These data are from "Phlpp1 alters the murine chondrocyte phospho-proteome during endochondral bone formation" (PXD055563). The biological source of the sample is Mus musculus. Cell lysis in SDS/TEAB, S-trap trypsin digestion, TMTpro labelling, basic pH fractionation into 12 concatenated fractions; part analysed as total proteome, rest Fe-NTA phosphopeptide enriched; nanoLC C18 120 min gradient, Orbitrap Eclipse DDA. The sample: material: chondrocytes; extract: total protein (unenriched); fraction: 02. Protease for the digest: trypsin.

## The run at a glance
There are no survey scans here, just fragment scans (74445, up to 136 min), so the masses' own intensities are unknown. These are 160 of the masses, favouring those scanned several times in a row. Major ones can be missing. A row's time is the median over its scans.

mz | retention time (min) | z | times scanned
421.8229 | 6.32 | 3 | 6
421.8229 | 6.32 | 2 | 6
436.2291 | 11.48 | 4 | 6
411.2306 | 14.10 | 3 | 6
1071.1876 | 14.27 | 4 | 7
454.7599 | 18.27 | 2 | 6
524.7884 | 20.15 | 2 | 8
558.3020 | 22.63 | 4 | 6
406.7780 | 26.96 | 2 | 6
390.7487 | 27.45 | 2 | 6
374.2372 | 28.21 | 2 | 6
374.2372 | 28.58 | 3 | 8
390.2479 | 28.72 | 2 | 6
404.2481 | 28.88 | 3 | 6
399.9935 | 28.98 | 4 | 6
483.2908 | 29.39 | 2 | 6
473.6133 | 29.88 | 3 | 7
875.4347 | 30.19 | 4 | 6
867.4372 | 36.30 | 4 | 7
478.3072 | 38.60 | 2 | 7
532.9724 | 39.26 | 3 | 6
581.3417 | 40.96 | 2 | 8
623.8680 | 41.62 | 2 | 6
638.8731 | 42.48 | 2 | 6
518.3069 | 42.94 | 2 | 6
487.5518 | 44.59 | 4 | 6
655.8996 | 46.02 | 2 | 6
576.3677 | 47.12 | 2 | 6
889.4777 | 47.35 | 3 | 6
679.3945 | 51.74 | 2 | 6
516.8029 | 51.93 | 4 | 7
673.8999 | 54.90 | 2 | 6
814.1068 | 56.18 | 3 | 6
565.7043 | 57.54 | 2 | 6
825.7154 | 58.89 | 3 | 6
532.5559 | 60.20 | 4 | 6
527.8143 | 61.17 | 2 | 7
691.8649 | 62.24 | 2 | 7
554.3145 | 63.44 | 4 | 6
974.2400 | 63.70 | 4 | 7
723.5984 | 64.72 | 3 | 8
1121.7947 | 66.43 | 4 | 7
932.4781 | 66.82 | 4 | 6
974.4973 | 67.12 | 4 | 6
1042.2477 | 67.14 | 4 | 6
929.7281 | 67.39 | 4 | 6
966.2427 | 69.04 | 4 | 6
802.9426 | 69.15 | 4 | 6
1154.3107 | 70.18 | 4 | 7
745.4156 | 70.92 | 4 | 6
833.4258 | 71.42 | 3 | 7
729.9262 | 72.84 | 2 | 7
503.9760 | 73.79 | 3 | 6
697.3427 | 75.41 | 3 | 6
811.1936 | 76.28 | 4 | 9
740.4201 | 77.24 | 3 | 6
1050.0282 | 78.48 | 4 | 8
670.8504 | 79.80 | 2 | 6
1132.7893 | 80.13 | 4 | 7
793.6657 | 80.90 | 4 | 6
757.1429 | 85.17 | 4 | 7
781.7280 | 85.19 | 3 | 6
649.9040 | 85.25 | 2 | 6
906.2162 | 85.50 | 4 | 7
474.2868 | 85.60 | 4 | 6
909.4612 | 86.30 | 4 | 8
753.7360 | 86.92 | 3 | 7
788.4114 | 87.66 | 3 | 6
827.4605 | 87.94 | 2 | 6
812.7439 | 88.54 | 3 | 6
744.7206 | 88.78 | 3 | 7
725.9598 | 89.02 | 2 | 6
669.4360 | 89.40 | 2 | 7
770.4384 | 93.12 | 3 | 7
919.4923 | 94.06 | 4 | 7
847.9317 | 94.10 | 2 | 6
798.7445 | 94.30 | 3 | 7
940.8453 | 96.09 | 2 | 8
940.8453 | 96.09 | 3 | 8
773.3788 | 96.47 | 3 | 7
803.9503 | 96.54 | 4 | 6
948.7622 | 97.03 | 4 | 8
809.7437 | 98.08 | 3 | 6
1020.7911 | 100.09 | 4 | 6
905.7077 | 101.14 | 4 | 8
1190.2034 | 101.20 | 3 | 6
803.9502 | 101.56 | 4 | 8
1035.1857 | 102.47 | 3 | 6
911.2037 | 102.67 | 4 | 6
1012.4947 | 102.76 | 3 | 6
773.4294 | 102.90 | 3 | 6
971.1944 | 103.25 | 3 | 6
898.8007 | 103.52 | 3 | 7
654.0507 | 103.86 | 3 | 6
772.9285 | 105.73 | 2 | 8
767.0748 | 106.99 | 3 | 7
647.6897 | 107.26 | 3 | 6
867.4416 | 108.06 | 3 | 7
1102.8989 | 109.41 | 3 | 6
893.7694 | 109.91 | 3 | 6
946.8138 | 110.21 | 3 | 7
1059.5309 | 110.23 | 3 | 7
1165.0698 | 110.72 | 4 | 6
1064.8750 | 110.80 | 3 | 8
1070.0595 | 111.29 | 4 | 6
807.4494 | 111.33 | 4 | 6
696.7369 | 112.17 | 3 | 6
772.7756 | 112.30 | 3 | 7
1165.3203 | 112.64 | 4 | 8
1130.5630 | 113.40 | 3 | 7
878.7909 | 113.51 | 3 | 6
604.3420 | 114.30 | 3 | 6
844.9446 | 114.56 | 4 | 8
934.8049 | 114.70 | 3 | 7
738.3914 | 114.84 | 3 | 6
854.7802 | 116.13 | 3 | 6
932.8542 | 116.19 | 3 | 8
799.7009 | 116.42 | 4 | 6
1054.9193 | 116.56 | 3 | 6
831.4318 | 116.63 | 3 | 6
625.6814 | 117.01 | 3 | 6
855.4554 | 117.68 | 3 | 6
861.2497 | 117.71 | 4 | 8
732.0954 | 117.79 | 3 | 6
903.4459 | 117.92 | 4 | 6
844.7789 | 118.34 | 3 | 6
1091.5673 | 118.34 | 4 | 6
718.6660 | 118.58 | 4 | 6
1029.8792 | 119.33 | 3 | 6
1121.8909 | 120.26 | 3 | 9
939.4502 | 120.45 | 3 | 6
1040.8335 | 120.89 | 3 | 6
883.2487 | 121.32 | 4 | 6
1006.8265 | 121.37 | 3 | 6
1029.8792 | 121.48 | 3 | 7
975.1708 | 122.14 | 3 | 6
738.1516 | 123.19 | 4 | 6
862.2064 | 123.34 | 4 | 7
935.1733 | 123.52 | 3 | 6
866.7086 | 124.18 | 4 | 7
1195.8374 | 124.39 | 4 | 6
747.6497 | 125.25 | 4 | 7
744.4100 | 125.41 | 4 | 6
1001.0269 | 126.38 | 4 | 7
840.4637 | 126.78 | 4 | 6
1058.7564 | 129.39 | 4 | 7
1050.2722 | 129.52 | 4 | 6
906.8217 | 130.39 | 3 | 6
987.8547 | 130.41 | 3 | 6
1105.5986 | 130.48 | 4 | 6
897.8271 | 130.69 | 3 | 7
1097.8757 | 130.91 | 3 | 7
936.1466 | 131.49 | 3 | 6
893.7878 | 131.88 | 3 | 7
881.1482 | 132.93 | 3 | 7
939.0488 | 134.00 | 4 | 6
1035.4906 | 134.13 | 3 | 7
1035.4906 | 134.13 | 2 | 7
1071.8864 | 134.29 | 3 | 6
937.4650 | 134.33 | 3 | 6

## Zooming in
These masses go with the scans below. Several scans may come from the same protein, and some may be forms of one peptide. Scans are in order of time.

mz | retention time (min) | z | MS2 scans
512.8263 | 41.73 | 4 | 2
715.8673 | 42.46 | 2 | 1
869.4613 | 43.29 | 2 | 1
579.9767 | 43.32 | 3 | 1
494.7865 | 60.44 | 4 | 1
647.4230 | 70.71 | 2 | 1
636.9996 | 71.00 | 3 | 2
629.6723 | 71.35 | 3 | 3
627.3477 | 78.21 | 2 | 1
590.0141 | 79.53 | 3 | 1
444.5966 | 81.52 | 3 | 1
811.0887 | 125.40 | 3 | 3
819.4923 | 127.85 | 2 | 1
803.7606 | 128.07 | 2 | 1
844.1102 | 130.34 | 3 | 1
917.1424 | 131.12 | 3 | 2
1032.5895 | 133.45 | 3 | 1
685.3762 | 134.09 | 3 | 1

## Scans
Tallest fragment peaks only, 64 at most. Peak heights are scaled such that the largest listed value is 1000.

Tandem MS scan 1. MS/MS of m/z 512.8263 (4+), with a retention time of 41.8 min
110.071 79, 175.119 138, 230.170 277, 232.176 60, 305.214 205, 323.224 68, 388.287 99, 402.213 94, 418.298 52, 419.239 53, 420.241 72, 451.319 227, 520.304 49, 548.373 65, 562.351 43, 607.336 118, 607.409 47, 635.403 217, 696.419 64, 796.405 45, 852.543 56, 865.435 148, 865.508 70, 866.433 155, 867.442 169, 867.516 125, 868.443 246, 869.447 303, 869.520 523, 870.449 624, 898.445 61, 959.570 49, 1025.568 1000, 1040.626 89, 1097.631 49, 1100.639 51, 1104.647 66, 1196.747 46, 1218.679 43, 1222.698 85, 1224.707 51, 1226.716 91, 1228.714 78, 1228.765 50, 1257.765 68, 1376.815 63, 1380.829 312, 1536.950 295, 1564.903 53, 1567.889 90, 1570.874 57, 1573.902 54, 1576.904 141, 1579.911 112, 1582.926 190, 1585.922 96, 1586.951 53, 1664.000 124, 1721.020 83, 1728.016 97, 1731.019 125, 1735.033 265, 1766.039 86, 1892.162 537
Interpretation: [TMTpro]-K[TMTpro]DK[TMTpro]EPSK[TMTpro]
Probability correct: 0.90
Annotated peaks:
451.319 → y1
635.403 → y3
1196.747 → y5
852.543 → b2
305.214 → intact tag

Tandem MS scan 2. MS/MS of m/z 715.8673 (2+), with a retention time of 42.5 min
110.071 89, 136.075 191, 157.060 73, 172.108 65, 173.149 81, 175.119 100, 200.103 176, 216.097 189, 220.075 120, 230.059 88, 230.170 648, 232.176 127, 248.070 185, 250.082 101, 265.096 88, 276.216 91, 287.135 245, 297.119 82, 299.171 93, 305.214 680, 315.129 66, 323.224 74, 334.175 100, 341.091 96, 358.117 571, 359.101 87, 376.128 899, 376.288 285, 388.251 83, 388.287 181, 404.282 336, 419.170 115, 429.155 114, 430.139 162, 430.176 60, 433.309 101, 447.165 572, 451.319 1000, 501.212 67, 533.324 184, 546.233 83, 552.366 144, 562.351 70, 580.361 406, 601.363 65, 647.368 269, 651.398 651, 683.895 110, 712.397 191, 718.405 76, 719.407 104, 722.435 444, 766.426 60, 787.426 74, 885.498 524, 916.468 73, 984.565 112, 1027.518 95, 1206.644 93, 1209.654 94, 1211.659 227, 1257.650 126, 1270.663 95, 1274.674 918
Interpretation: C[Carbamidomethyl]SQAVYAAEK[TMTpro]
Probability correct: 0.99
Annotated peaks:
451.319 → y1
580.361 → y2
651.398 → y3
722.435 → y4
885.498 → y5
984.565 → y6
248.070 → b2
376.128 → b3
447.165 → b4
546.233 → b5
433.309 → y1-H2O
562.351 → y2-H2O
230.059 → b2-H2O
358.117 → b3-H2O
359.101 → b3-NH3
429.155 → b4-H2O
430.139 → b4-NH3
220.075 → a2
419.170 → a4
172.108 → internal QA-CO
200.103 → internal QA
216.097 → internal SQ
287.135 → internal SQA
299.171 → internal QAV
334.175 → internal AVY
136.075 → immonium Y
305.214 → intact tag

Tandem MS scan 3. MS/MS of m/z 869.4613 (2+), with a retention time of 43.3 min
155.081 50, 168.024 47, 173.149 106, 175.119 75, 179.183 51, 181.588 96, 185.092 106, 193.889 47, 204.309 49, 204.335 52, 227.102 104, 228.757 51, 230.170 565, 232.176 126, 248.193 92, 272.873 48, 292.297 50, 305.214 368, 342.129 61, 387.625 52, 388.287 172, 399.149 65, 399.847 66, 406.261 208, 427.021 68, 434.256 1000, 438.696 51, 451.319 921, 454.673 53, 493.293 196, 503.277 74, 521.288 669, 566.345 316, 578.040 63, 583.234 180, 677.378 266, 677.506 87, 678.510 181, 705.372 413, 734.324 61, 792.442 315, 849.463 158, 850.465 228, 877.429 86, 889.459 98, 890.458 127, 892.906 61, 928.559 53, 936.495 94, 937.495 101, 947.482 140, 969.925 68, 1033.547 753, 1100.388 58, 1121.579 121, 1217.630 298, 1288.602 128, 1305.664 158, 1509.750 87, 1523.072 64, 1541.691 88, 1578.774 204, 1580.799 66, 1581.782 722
Interpretation: [TMTpro]-ESPSPSGPEDK[TMTpro]
Probability correct: 0.99
Annotated peaks:
451.319 → y1
566.345 → y2
792.442 → y4
849.463 → y5
936.495 → y6
1033.547 → y7
1217.630 → y9
434.256 → b1
521.288 → b2
705.372 → b4
889.459 → b6
677.378 → y3-H2O
503.277 → b2-H2O
406.261 → a1
493.293 → a2
155.081 → internal GP
185.092 → internal SP
227.102 → internal PE
342.129 → internal PED
399.149 → internal GPED
583.234 → internal PSGPED
305.214 → intact tag
937.495 → y6 iso1

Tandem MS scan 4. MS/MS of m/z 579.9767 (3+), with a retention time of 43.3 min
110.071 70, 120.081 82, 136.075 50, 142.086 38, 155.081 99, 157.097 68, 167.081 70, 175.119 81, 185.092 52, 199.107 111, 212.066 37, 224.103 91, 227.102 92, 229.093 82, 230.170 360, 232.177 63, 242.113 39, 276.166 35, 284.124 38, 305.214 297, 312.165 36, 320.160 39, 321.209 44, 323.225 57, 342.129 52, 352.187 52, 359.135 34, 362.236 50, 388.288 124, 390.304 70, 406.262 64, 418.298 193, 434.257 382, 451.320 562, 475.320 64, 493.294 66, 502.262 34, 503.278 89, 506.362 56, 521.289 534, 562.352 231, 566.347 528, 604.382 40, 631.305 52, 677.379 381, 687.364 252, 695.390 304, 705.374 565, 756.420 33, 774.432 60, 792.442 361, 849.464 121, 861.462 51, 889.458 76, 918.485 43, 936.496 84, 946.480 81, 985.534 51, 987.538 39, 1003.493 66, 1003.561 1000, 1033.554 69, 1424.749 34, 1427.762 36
The same neutral mass as scan 3, at another charge and at about the same time. Shared peaks include scan 3's b4, b6, y1, y2, y4, y5, y6 and y7.
Interpretation: [TMTpro]-ESPSPSGPEDK[TMTpro]
Probability correct: 0.99
Annotated peaks:
451.320 → y1
566.347 → y2
695.390 → y3
792.442 → y4
849.464 → y5
936.496 → y6
1033.554 → y7
434.257 → b1
521.289 → b2
705.374 → b4
889.458 → b6
946.480 → b7
677.379 → y3-H2O
774.432 → y4-H2O
918.485 → y6-H2O
503.278 → b2-H2O
687.364 → b4-H2O
406.262 → a1
493.294 → a2
861.462 → a6
155.081 → internal GP
157.097 → internal SP-CO
167.081 → internal SP-H2O
185.092 → internal SP
199.107 → internal PE-CO
224.103 → internal PSG-H2O
227.102 → internal PE
242.113 → internal PSG
284.124 → internal GPE
342.129 → internal PED
305.214 → intact tag

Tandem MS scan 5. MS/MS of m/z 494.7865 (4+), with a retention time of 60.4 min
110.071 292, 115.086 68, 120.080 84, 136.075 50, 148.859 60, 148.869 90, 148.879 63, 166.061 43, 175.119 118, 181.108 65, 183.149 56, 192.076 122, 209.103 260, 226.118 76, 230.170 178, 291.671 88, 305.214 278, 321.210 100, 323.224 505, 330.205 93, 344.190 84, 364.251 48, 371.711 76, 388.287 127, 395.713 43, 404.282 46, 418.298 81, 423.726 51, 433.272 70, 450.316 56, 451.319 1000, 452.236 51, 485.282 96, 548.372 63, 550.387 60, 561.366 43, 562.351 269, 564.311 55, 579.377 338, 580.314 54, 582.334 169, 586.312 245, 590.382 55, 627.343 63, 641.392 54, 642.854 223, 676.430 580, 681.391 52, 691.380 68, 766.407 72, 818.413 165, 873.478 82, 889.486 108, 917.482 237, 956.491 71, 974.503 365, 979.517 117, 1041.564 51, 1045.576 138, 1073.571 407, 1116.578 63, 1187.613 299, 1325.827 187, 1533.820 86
Interpretation: [TMTpro]-AHSSMVGVNLPQK[TMTpro]
Probability correct: 0.99
Annotated peaks:
451.319 → y1
579.377 → y2
676.430 → y3
344.190 → b4(2+)
818.413 → b5
917.482 → b6
974.503 → b7
1073.571 → b8
1187.613 → b9
561.366 → y2-H2O
562.351 → y2-NH3
330.205 → y3-NH3(2+)
582.334 → b3-H2O
291.671 → b3-H2O(2+)
956.491 → b7-H2O
889.486 → a6
1045.576 → a8
226.118 → internal PQ
110.071 → immonium H
305.214 → intact tag

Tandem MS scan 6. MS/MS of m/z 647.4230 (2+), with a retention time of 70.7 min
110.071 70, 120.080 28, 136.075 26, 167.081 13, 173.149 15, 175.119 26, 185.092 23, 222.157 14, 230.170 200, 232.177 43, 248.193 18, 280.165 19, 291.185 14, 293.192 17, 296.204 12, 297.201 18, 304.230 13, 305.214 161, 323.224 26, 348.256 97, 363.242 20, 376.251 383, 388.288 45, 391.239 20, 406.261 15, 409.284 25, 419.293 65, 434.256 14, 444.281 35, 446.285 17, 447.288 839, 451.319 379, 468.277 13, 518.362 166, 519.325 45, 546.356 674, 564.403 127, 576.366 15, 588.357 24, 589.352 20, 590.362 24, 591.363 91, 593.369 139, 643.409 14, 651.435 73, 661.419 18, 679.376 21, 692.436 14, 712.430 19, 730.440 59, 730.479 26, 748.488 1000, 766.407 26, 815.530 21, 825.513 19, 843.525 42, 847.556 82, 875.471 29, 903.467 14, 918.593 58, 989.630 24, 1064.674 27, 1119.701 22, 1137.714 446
Interpretation: [TMTpro]-AAVPSIK[TMTpro]
Probability correct: 0.99
Annotated peaks:
451.319 → y1
564.403 → y2
651.435 → y3
748.488 → y4
847.556 → y5
918.593 → y6
376.251 → b1
447.288 → b2
546.356 → b3
643.409 → b4
730.440 → b5
843.525 → b6
730.479 → y4-H2O
712.430 → b5-H2O
825.513 → b6-H2O
348.256 → a1
419.293 → a2
518.362 → a3
815.530 → a6
167.081 → internal PS-H2O
185.092 → internal PS
305.214 → intact tag

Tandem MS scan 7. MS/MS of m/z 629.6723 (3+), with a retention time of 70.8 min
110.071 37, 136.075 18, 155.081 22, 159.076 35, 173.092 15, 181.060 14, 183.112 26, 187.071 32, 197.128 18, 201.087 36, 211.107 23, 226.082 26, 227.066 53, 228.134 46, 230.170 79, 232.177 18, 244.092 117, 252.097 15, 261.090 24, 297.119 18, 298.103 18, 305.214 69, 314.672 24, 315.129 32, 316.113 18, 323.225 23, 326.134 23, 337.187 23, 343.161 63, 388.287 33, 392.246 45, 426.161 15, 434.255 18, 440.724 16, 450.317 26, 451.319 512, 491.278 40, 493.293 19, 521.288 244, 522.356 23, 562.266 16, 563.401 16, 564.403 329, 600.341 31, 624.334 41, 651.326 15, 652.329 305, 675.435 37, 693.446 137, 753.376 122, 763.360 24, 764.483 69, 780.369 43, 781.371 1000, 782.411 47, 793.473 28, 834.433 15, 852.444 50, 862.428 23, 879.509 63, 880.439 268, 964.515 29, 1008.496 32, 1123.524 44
Interpretation: [TMTpro]-SEMEVQDAELK[TMTpro]
Probability correct: 0.99
Annotated peaks:
451.319 → y1
564.403 → y2
693.446 → y3
764.483 → y4
879.509 → y5
392.246 → b1
521.288 → b2
652.329 → b3
781.371 → b4
880.439 → b5
1008.496 → b6
1123.524 → b7
675.435 → y3-H2O
763.360 → b4-H2O
862.428 → b5-H2O
493.293 → a2
624.334 → a3
753.376 → a4
852.444 → a5
159.076 → internal DA-CO
173.092 → internal AE-CO
187.071 → internal DA
201.087 → internal AE
228.134 → internal VQ
244.092 → internal QD
261.090 → internal EM
298.103 → internal DAE-H2O
315.129 → internal QDA
316.113 → internal DAE
343.161 → internal VQD
305.214 → intact tag

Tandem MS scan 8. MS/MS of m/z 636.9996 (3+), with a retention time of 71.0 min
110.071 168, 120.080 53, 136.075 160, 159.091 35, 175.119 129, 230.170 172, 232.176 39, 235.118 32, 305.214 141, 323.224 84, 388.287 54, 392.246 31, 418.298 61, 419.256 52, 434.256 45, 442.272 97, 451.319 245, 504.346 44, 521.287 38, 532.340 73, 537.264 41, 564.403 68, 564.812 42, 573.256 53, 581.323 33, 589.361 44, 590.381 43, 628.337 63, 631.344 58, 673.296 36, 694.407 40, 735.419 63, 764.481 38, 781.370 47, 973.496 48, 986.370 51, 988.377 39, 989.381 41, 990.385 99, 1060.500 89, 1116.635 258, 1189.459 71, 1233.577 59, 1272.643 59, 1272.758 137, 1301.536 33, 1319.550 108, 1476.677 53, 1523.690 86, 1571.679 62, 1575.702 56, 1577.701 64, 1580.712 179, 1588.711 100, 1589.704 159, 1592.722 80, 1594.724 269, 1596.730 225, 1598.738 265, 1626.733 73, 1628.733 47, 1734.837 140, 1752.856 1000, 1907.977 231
Interpretation: [TMTpro]-SEMEVQDAELK[TMTpro], carrying a sodium ion in place of a proton (+21.982 Da) at an undetermined site
Probability correct: 0.40
Next best: something unlisted (0.60)
Annotated peaks:
451.319 → y1
564.403 → y2
764.481 → y4
564.812 → y7(2+)
392.246 → b1
521.287 → b2
781.370 → b4
305.214 → intact tag

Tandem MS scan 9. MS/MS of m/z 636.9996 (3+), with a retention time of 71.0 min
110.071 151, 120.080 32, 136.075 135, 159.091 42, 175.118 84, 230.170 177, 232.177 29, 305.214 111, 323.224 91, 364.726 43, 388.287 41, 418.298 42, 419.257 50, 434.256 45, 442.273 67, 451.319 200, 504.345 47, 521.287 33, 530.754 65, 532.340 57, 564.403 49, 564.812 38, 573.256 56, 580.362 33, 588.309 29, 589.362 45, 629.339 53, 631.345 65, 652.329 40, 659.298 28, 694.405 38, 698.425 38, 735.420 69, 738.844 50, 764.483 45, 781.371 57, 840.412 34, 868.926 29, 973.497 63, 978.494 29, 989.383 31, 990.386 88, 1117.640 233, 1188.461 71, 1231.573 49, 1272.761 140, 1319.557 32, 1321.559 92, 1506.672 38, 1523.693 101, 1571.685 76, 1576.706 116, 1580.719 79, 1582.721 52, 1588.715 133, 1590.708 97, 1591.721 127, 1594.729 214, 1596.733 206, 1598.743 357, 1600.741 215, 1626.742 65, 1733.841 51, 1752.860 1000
Interpretation: [TMTpro]-SEMEVQDAELK[TMTpro] with a sodium ion in place of a proton (+21.982 Da); the site is not settled
Probability correct: 0.40
Next best: something unlisted (0.60)
Annotated peaks:
451.319 → y1
564.403 → y2
764.483 → y4
564.812 → y7(2+)
629.339 → y8(2+)
521.287 → b2
652.329 → b3
781.371 → b4
305.214 → intact tag

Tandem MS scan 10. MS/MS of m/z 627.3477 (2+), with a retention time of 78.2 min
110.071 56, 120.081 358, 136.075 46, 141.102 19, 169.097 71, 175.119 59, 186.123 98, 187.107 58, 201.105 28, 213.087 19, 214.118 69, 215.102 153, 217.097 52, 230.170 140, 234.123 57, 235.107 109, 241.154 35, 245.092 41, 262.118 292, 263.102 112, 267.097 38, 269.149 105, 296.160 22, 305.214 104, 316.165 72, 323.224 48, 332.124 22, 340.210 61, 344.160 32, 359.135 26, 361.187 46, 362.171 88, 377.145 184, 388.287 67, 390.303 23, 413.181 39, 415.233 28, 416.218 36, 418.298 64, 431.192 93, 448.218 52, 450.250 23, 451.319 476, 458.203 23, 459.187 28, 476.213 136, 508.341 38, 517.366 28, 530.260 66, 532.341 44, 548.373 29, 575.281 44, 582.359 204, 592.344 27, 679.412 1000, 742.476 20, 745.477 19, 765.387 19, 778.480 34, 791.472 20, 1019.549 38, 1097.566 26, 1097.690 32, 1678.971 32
Interpretation: VDFNVPMK[TMTpro]
Probability correct: 0.99
Annotated peaks:
451.319 → y1
582.359 → y2
679.412 → y3
778.480 → y4
215.102 → b2
362.171 → b3
476.213 → b4
575.281 → b5
344.160 → b3-H2O
458.203 → b4-H2O
459.187 → b4-NH3
187.107 → a2
448.218 → a4
186.123 → internal NV-CO
214.118 → internal NV
234.123 → internal FN-CO
235.107 → internal DF-CO
262.118 → internal FN
263.102 → internal DF
361.187 → internal FNV
377.145 → internal DFN
120.081 → immonium F
305.214 → intact tag

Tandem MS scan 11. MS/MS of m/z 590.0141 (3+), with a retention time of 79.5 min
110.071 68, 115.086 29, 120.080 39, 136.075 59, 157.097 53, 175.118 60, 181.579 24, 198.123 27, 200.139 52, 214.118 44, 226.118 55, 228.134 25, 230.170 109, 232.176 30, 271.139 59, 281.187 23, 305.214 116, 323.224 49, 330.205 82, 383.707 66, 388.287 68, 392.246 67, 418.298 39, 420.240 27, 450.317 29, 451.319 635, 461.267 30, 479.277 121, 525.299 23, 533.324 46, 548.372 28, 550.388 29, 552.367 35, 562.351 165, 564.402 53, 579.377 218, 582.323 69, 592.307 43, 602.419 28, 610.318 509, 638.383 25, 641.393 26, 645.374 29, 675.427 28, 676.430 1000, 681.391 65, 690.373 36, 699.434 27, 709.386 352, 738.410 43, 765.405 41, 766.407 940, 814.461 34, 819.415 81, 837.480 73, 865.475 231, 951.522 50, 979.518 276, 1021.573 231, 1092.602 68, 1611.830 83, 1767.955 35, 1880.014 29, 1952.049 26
Relative to scan 5, this peptide measures about 208.10 Da lighter. Recurring here: scan 5's y1, y2 and y3. Moved by the same mass: that scan's b5 to 610.318 (b3 here), b6 to 709.386 (b4 here), b7 to 766.407 (b5 here), b8 to 865.475 (b6 here), b9 to 979.518 (b7 here).
Interpretation: [TMTpro]-SSMVGVNLPQK[TMTpro]
Probability correct: 0.99
Annotated peaks:
451.319 → y1
579.377 → y2
676.430 → y3
645.374 → y9(2+)
392.246 → b1
479.277 → b2
610.318 → b3
709.386 → b4
766.407 → b5
865.475 → b6
979.518 → b7
1092.602 → b8
562.351 → y2-NH3
330.205 → y3-NH3(2+)
461.267 → b2-H2O
592.307 → b3-H2O
582.323 → a3
681.391 → a4
738.410 → a5
837.480 → a6
951.522 → a7
157.097 → internal VG
198.123 → internal PQ-CO
200.139 → internal NL-CO
214.118 → internal VN
226.118 → internal PQ
228.134 → internal NL
271.139 → internal GVN
305.214 → intact tag

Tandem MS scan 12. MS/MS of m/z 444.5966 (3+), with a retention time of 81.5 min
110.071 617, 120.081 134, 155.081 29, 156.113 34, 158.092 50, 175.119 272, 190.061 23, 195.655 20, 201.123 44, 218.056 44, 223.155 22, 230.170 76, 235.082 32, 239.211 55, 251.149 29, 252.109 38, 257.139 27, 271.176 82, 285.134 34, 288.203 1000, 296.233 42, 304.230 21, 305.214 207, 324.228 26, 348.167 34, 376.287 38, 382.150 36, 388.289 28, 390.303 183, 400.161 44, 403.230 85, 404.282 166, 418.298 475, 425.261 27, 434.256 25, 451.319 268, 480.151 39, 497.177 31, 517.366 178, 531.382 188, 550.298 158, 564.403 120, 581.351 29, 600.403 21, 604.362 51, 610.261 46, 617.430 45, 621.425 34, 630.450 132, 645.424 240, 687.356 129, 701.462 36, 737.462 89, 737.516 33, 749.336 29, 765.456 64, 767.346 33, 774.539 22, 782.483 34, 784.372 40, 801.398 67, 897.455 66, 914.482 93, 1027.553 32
Interpretation: [TMTpro]-ILNHFDIR
Probability correct: 0.99
Annotated peaks:
175.119 → y1
288.203 → y2
403.230 → y3
550.298 → y4
687.356 → y5
801.398 → y6
914.482 → y7
418.298 → b1
531.382 → b2
645.424 → b3
782.483 → b4
158.092 → y1-NH3
271.176 → y2-NH3
784.372 → y6-NH3
897.455 → y7-NH3
765.456 → b4-NH3
1027.553 → b6-NH3
390.303 → a1
617.430 → a3
252.109 → internal NH
257.139 → internal HF-CO
285.134 → internal HF
400.161 → internal HFD
110.071 → immonium H
120.081 → immonium F
305.214 → intact tag

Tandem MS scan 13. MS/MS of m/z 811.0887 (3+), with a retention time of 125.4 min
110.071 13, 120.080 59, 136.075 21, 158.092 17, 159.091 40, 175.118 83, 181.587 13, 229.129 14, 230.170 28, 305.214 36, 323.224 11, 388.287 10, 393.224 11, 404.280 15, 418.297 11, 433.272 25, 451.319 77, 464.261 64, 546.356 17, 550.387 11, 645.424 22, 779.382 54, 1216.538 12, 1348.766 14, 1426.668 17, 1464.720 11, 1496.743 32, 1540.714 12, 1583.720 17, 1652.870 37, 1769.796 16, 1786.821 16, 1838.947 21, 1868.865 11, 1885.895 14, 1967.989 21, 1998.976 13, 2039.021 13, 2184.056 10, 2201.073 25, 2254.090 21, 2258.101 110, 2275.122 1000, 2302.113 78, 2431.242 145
Interpretation: [TMTpro]-QIVWNGPVGVFEWEAFAR plus a sodium ion in place of a proton (+21.982 Da), site not determined
Probability correct: 0.40
Next best: something unlisted (0.60)
Annotated peaks:
175.118 → y1
393.224 → y3
464.261 → y4
779.382 → y6
1786.821 → y15
1885.895 → y16
1998.976 → y17
433.272 → b1
546.356 → b2
645.424 → b3
1652.870 → b12
1838.947 → b13
1967.989 → b14
2039.021 → b15
158.092 → y1-NH3
229.129 → y2-NH3
1216.538 → y10-NH3
1583.720 → y14-NH3
1769.796 → y15-NH3
1868.865 → y16-NH3
2431.242 → precursor
120.080 → immonium F
159.091 → immonium W
305.214 → intact tag

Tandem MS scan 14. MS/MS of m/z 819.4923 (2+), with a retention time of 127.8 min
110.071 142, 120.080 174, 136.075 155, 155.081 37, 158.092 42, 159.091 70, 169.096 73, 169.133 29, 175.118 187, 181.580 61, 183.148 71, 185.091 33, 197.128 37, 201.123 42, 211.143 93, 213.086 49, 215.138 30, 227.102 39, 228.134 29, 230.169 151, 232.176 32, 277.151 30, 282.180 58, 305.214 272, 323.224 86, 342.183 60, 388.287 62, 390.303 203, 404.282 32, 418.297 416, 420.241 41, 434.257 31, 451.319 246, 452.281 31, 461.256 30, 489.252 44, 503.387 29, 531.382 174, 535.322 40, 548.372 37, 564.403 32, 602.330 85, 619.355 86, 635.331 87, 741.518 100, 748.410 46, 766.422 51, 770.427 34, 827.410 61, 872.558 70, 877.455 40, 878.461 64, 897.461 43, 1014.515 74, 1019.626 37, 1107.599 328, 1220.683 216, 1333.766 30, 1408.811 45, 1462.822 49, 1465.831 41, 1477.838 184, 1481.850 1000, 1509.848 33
Interpretation: [TMTpro]-ILPIMFPALYR
Probability correct: 0.99
Annotated peaks:
175.118 → y1
619.355 → y5
766.422 → y6
897.461 → y7
1107.599 → y9
1220.683 → y10
418.297 → b1
531.382 → b2
741.518 → b4
872.558 → b5
1019.626 → b6
158.092 → y1-NH3
602.330 → y5-NH3
390.303 → a1
503.387 → a2
282.180 → internal PAL
342.183 → internal PIM
489.252 → internal PIMF
120.080 → immonium F
136.075 → immonium Y
305.214 → intact tag

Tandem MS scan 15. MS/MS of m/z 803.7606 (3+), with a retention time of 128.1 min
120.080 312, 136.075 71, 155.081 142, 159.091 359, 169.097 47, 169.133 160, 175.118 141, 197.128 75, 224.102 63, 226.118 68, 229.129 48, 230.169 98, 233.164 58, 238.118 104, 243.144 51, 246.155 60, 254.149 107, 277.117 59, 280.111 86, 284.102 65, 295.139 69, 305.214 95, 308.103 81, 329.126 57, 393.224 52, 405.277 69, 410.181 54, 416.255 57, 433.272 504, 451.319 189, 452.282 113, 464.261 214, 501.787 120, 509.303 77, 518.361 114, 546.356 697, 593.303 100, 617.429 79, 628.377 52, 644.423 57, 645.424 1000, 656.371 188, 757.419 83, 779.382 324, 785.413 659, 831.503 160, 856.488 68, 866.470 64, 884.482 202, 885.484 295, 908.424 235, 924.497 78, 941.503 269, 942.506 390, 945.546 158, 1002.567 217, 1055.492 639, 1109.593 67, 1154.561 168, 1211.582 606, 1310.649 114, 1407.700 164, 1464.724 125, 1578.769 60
Interpretation: [TMTpro]-QIVWNGPVGVFEWEAFAR
Probability correct: 0.99
Annotated peaks:
175.118 → y1
246.155 → y2
393.224 → y3
464.261 → y4
593.303 → y5
779.382 → y6
908.424 → y7
1055.492 → y8
1154.561 → y9
1211.582 → y10
1310.649 → y11
1407.700 → y12
1464.724 → y13
1578.769 → y14
433.272 → b1
546.356 → b2
645.424 → b3
831.503 → b4
945.546 → b5
1002.567 → b6
229.129 → y2-NH3
405.277 → a1
518.361 → a2
617.429 → a3
155.081 → internal GP
169.133 → internal PV-CO
197.128 → internal PV
254.149 → internal GPV
277.117 → internal FE
120.080 → immonium F
159.091 → immonium W
305.214 → intact tag

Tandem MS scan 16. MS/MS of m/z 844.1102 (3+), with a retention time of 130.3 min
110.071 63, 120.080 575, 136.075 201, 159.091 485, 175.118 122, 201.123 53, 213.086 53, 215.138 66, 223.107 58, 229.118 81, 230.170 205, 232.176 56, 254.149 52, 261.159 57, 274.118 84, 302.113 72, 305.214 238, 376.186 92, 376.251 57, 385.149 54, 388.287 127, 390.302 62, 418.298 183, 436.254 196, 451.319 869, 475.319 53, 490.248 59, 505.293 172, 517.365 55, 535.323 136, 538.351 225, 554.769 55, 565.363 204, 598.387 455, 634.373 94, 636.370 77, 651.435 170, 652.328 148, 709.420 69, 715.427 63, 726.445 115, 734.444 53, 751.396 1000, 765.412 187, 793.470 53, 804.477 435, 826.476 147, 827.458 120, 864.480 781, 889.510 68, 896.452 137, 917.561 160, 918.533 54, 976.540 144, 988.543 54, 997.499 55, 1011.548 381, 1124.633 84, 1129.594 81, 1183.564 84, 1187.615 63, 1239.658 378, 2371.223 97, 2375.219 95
Interpretation: [TMTpro]-MVTDIFLDWESYQFK[TMTpro]
Probability correct: 0.99
Annotated peaks:
451.319 → y1
598.387 → y2
726.445 → y3
889.510 → y4
976.540 → y5
436.254 → b1
535.323 → b2
636.370 → b3
751.396 → b4
864.480 → b5
1011.548 → b6
1124.633 → b7
1239.658 → b8
709.420 → y3-NH3
201.123 → internal VT
229.118 → internal DI
261.159 → internal IF
274.118 → internal DW-CO
302.113 → internal DW
376.186 → internal DIF
120.080 → immonium F
136.075 → immonium Y
159.091 → immonium W
305.214 → intact tag

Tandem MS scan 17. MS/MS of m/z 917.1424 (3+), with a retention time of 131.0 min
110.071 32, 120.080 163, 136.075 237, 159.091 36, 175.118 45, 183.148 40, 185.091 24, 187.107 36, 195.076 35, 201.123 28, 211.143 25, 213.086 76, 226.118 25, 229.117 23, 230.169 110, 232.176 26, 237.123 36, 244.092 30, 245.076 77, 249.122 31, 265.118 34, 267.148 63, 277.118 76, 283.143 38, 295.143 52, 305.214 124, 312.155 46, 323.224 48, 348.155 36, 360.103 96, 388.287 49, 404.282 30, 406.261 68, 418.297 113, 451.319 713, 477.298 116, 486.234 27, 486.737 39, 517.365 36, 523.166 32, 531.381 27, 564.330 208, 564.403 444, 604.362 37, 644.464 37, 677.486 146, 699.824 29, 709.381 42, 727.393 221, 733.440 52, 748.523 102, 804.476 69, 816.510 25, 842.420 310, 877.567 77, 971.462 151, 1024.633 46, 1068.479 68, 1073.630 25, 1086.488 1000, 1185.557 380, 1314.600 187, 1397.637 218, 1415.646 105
Interpretation: [TMTpro]-TASYDEDVETYFFEALLK[TMTpro]
Probability correct: 0.99
Annotated peaks:
451.319 → y1
564.403 → y2
677.486 → y3
748.523 → y4
877.567 → y5
1024.633 → y6
406.261 → b1
477.298 → b2
564.330 → b3
727.393 → b4
842.420 → b5
971.462 → b6
1086.488 → b7
1185.557 → b8
1314.600 → b9
1415.646 → b10
709.381 → b4-H2O
1068.479 → b7-H2O
1397.637 → b10-H2O
201.123 → internal VE-CO
229.117 → internal VE
237.123 → internal TY-CO
245.076 → internal DE
249.122 → internal FE-CO
265.118 → internal TY
267.148 → internal FF-CO
277.118 → internal FE
295.143 → internal FF
348.155 → internal FEA
360.103 → internal DED
523.166 → internal YDED
120.080 → immonium F
136.075 → immonium Y
305.214 → intact tag

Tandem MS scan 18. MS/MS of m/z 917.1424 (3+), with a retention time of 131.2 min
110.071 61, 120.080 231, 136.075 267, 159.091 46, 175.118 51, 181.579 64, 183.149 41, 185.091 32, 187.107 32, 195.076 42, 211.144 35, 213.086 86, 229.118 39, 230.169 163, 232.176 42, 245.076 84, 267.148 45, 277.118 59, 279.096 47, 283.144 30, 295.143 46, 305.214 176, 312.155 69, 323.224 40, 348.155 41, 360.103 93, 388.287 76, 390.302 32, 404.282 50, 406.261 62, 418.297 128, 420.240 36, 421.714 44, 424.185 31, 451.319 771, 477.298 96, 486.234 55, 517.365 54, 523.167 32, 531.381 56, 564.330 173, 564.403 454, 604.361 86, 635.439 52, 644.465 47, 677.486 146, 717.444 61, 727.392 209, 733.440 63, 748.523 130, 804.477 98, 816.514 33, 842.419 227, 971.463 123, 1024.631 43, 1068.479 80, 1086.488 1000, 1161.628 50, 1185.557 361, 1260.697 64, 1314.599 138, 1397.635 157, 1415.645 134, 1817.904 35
Same precursor as scan 17 and at about the same time. The peaks in common include scan 17's b8, b9, b10, y1, y2, y3, y4 and y6.
Interpretation: [TMTpro]-TASYDEDVETYFFEALLK[TMTpro]
Probability correct: 0.99
Annotated peaks:
451.319 → y1
564.403 → y2
677.486 → y3
748.523 → y4
1024.631 → y6
406.261 → b1
477.298 → b2
564.330 → b3
727.392 → b4
842.419 → b5
971.463 → b6
1086.488 → b7
1185.557 → b8
1314.599 → b9
1415.645 → b10
1068.479 → b7-H2O
1397.635 → b10-H2O
229.118 → internal VE
245.076 → internal DE
267.148 → internal FF-CO
277.118 → internal FE
279.096 → internal YD
295.143 → internal FF
348.155 → internal FEA
360.103 → internal DED
424.185 → internal FFE
523.167 → internal YDED
120.080 → immonium F
136.075 → immonium Y
305.214 → intact tag

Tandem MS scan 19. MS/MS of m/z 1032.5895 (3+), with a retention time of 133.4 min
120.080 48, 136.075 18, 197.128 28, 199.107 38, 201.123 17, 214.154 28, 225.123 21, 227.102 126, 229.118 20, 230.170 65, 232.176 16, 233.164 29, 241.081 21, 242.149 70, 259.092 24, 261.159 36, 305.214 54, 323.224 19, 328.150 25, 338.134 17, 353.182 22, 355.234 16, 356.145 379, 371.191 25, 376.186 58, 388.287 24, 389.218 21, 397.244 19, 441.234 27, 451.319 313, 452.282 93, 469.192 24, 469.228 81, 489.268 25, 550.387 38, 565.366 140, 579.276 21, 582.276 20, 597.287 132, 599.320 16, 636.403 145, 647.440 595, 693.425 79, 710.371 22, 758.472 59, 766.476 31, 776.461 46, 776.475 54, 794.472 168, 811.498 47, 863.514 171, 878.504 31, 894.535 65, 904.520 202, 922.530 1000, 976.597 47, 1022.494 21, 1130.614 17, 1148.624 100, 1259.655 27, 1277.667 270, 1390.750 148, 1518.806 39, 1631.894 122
Interpretation: [TMTpro]-FLAGTQPEEIQLFLDLLSEPVK[TMTpro]
Probability correct: 0.99
Annotated peaks:
451.319 → y1
550.387 → y2
647.440 → y3
776.475 → y4
863.514 → y5
976.597 → y6
452.282 → b1
565.366 → b2
636.403 → b3
693.425 → b4
794.472 → b5
922.530 → b6
1148.624 → b8
1277.667 → b9
1390.750 → b10
1518.806 → b11
1631.894 → b12
758.472 → y4-H2O
776.461 → b5-H2O
904.520 → b6-H2O
1130.614 → b8-H2O
1259.655 → b9-H2O
766.476 → a5
894.535 → a6
197.128 → internal PV
199.107 → internal PE-CO
201.123 → internal LS
214.154 → internal IQ-CO
227.102 → internal PE
229.118 → internal LD
233.164 → internal LF-CO
241.081 → internal EE-H2O
242.149 → internal IQ
259.092 → internal EE
261.159 → internal LF
338.134 → internal PEE-H2O
353.182 → internal EIQ-H2O
355.234 → internal IQL
356.145 → internal PEE
371.191 → internal EIQ
376.186 → internal FLD
389.218 → internal QLF
469.228 → internal PEEI
489.268 → internal LFLD
597.287 → internal PEEIQ
710.371 → internal PEEIQL
120.080 → immonium F
305.214 → intact tag

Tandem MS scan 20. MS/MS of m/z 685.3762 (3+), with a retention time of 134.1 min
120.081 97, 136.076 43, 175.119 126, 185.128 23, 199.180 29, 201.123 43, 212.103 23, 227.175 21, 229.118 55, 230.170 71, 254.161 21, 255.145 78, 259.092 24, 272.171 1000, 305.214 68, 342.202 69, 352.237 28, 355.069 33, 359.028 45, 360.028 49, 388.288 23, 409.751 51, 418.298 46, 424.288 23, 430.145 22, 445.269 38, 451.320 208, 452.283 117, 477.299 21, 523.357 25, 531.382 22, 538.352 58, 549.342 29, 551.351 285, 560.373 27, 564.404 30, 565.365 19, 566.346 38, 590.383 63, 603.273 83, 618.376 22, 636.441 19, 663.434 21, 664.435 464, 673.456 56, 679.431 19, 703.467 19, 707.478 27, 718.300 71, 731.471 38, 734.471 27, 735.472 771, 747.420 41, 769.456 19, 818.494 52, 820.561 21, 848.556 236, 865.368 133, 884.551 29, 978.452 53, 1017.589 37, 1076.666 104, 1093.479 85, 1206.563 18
Interpretation: [TMTpro]-FVLALLDLFDSEDPR
Probability correct: 0.99
Annotated peaks:
175.119 → y1
272.171 → y2
603.273 → y5
718.300 → y6
865.368 → y7
978.452 → y8
1093.479 → y9
1206.563 → y10
452.283 → b1
551.351 → b2
664.435 → b3
735.472 → b4
848.556 → b5
1076.666 → b7
254.161 → y2-H2O
255.145 → y2-NH3
424.288 → a1
523.357 → a2
636.441 → a3
707.478 → a4
820.561 → a5
185.128 → internal LA
199.180 → internal LL-CO
201.123 → internal LD-CO
227.175 → internal LL
229.118 → internal LD
342.202 → internal LLD
120.081 → immonium F
305.214 → intact tag

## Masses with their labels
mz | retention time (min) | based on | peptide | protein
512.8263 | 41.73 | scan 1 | [TMTpro]-K[TMTpro]DK[TMTpro]EPSK[TMTpro] | Ppp2r5d
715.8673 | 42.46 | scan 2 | C[Carbamidomethyl]SQAVYAAEK[TMTpro] | Csrp1
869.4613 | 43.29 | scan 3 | [TMTpro]-ESPSPSGPEDK[TMTpro] | Map7d1
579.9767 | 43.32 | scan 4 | [TMTpro]-ESPSPSGPEDK[TMTpro] | Map7d1
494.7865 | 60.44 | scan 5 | [TMTpro]-AHSSMVGVNLPQK[TMTpro] | Pgk1
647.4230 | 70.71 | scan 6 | [TMTpro]-AAVPSIK[TMTpro] | Pgk1
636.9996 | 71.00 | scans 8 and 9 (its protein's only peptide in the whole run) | [TMTpro]-SEMEVQDAELK[TMTpro] plus a sodium ion in place of a proton (+21.982 Da), site not determined (only a guess) | Pa2g4, if the peptide is right (rests on one peptide)
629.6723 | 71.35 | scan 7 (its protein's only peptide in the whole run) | [TMTpro]-SEMEVQDAELK[TMTpro] | Pa2g4 (rests on one peptide)
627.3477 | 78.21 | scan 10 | VDFNVPMK[TMTpro] | Pgk1 (or a close relative)
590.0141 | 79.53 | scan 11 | [TMTpro]-SSMVGVNLPQK[TMTpro] | Pgk1
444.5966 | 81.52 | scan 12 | [TMTpro]-ILNHFDIR | Utp20
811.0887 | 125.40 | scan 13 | [TMTpro]-QIVWNGPVGVFEWEAFAR and a sodium ion in place of a proton (+21.982 Da), position not fixed by the fragments (only a guess) | Pgk1, if the peptide is right
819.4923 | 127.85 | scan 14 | [TMTpro]-ILPIMFPALYR | Ppp2r5d
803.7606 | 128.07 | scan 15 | [TMTpro]-QIVWNGPVGVFEWEAFAR | Pgk1
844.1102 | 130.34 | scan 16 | [TMTpro]-MVTDIFLDWESYQFK[TMTpro] | Utp20
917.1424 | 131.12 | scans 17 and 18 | [TMTpro]-TASYDEDVETYFFEALLK[TMTpro] | Utp20
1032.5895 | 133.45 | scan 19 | [TMTpro]-FLAGTQPEEIQLFLDLLSEPVK[TMTpro] | Utp20
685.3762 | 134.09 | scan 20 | [TMTpro]-FVLALLDLFDSEDPR | Ppp2r5d

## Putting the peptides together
- Scans 1, 14 and 20: 3 peptides of Serine/threonine-protein phosphatase 2A 56 kDa regulatory subunit (Ppp2r5d, Q99PC9). These scans cover residues 7-13, 231-245 and 434-444 of its 594 residues.
- Scans 5, 6, 10, 11 and 15: 5 peptides of Phosphoglycerate kinase 1 (Pgk1, P09411). These scans cover residues 23-30, 42-48, 172-184 and 333-350 of its 417 residues. 1 of the peptides could also come from a close relative. Scan 13 may belong here too.
- Scans 12, 16, 17, 18 and 19: 4 peptides of Small subunit processome component 20 homolog (Utp20, Q5XG71). These scans cover residues 37-54, 652-659, 1045-1066 and 1159-1173 of its 2788 residues.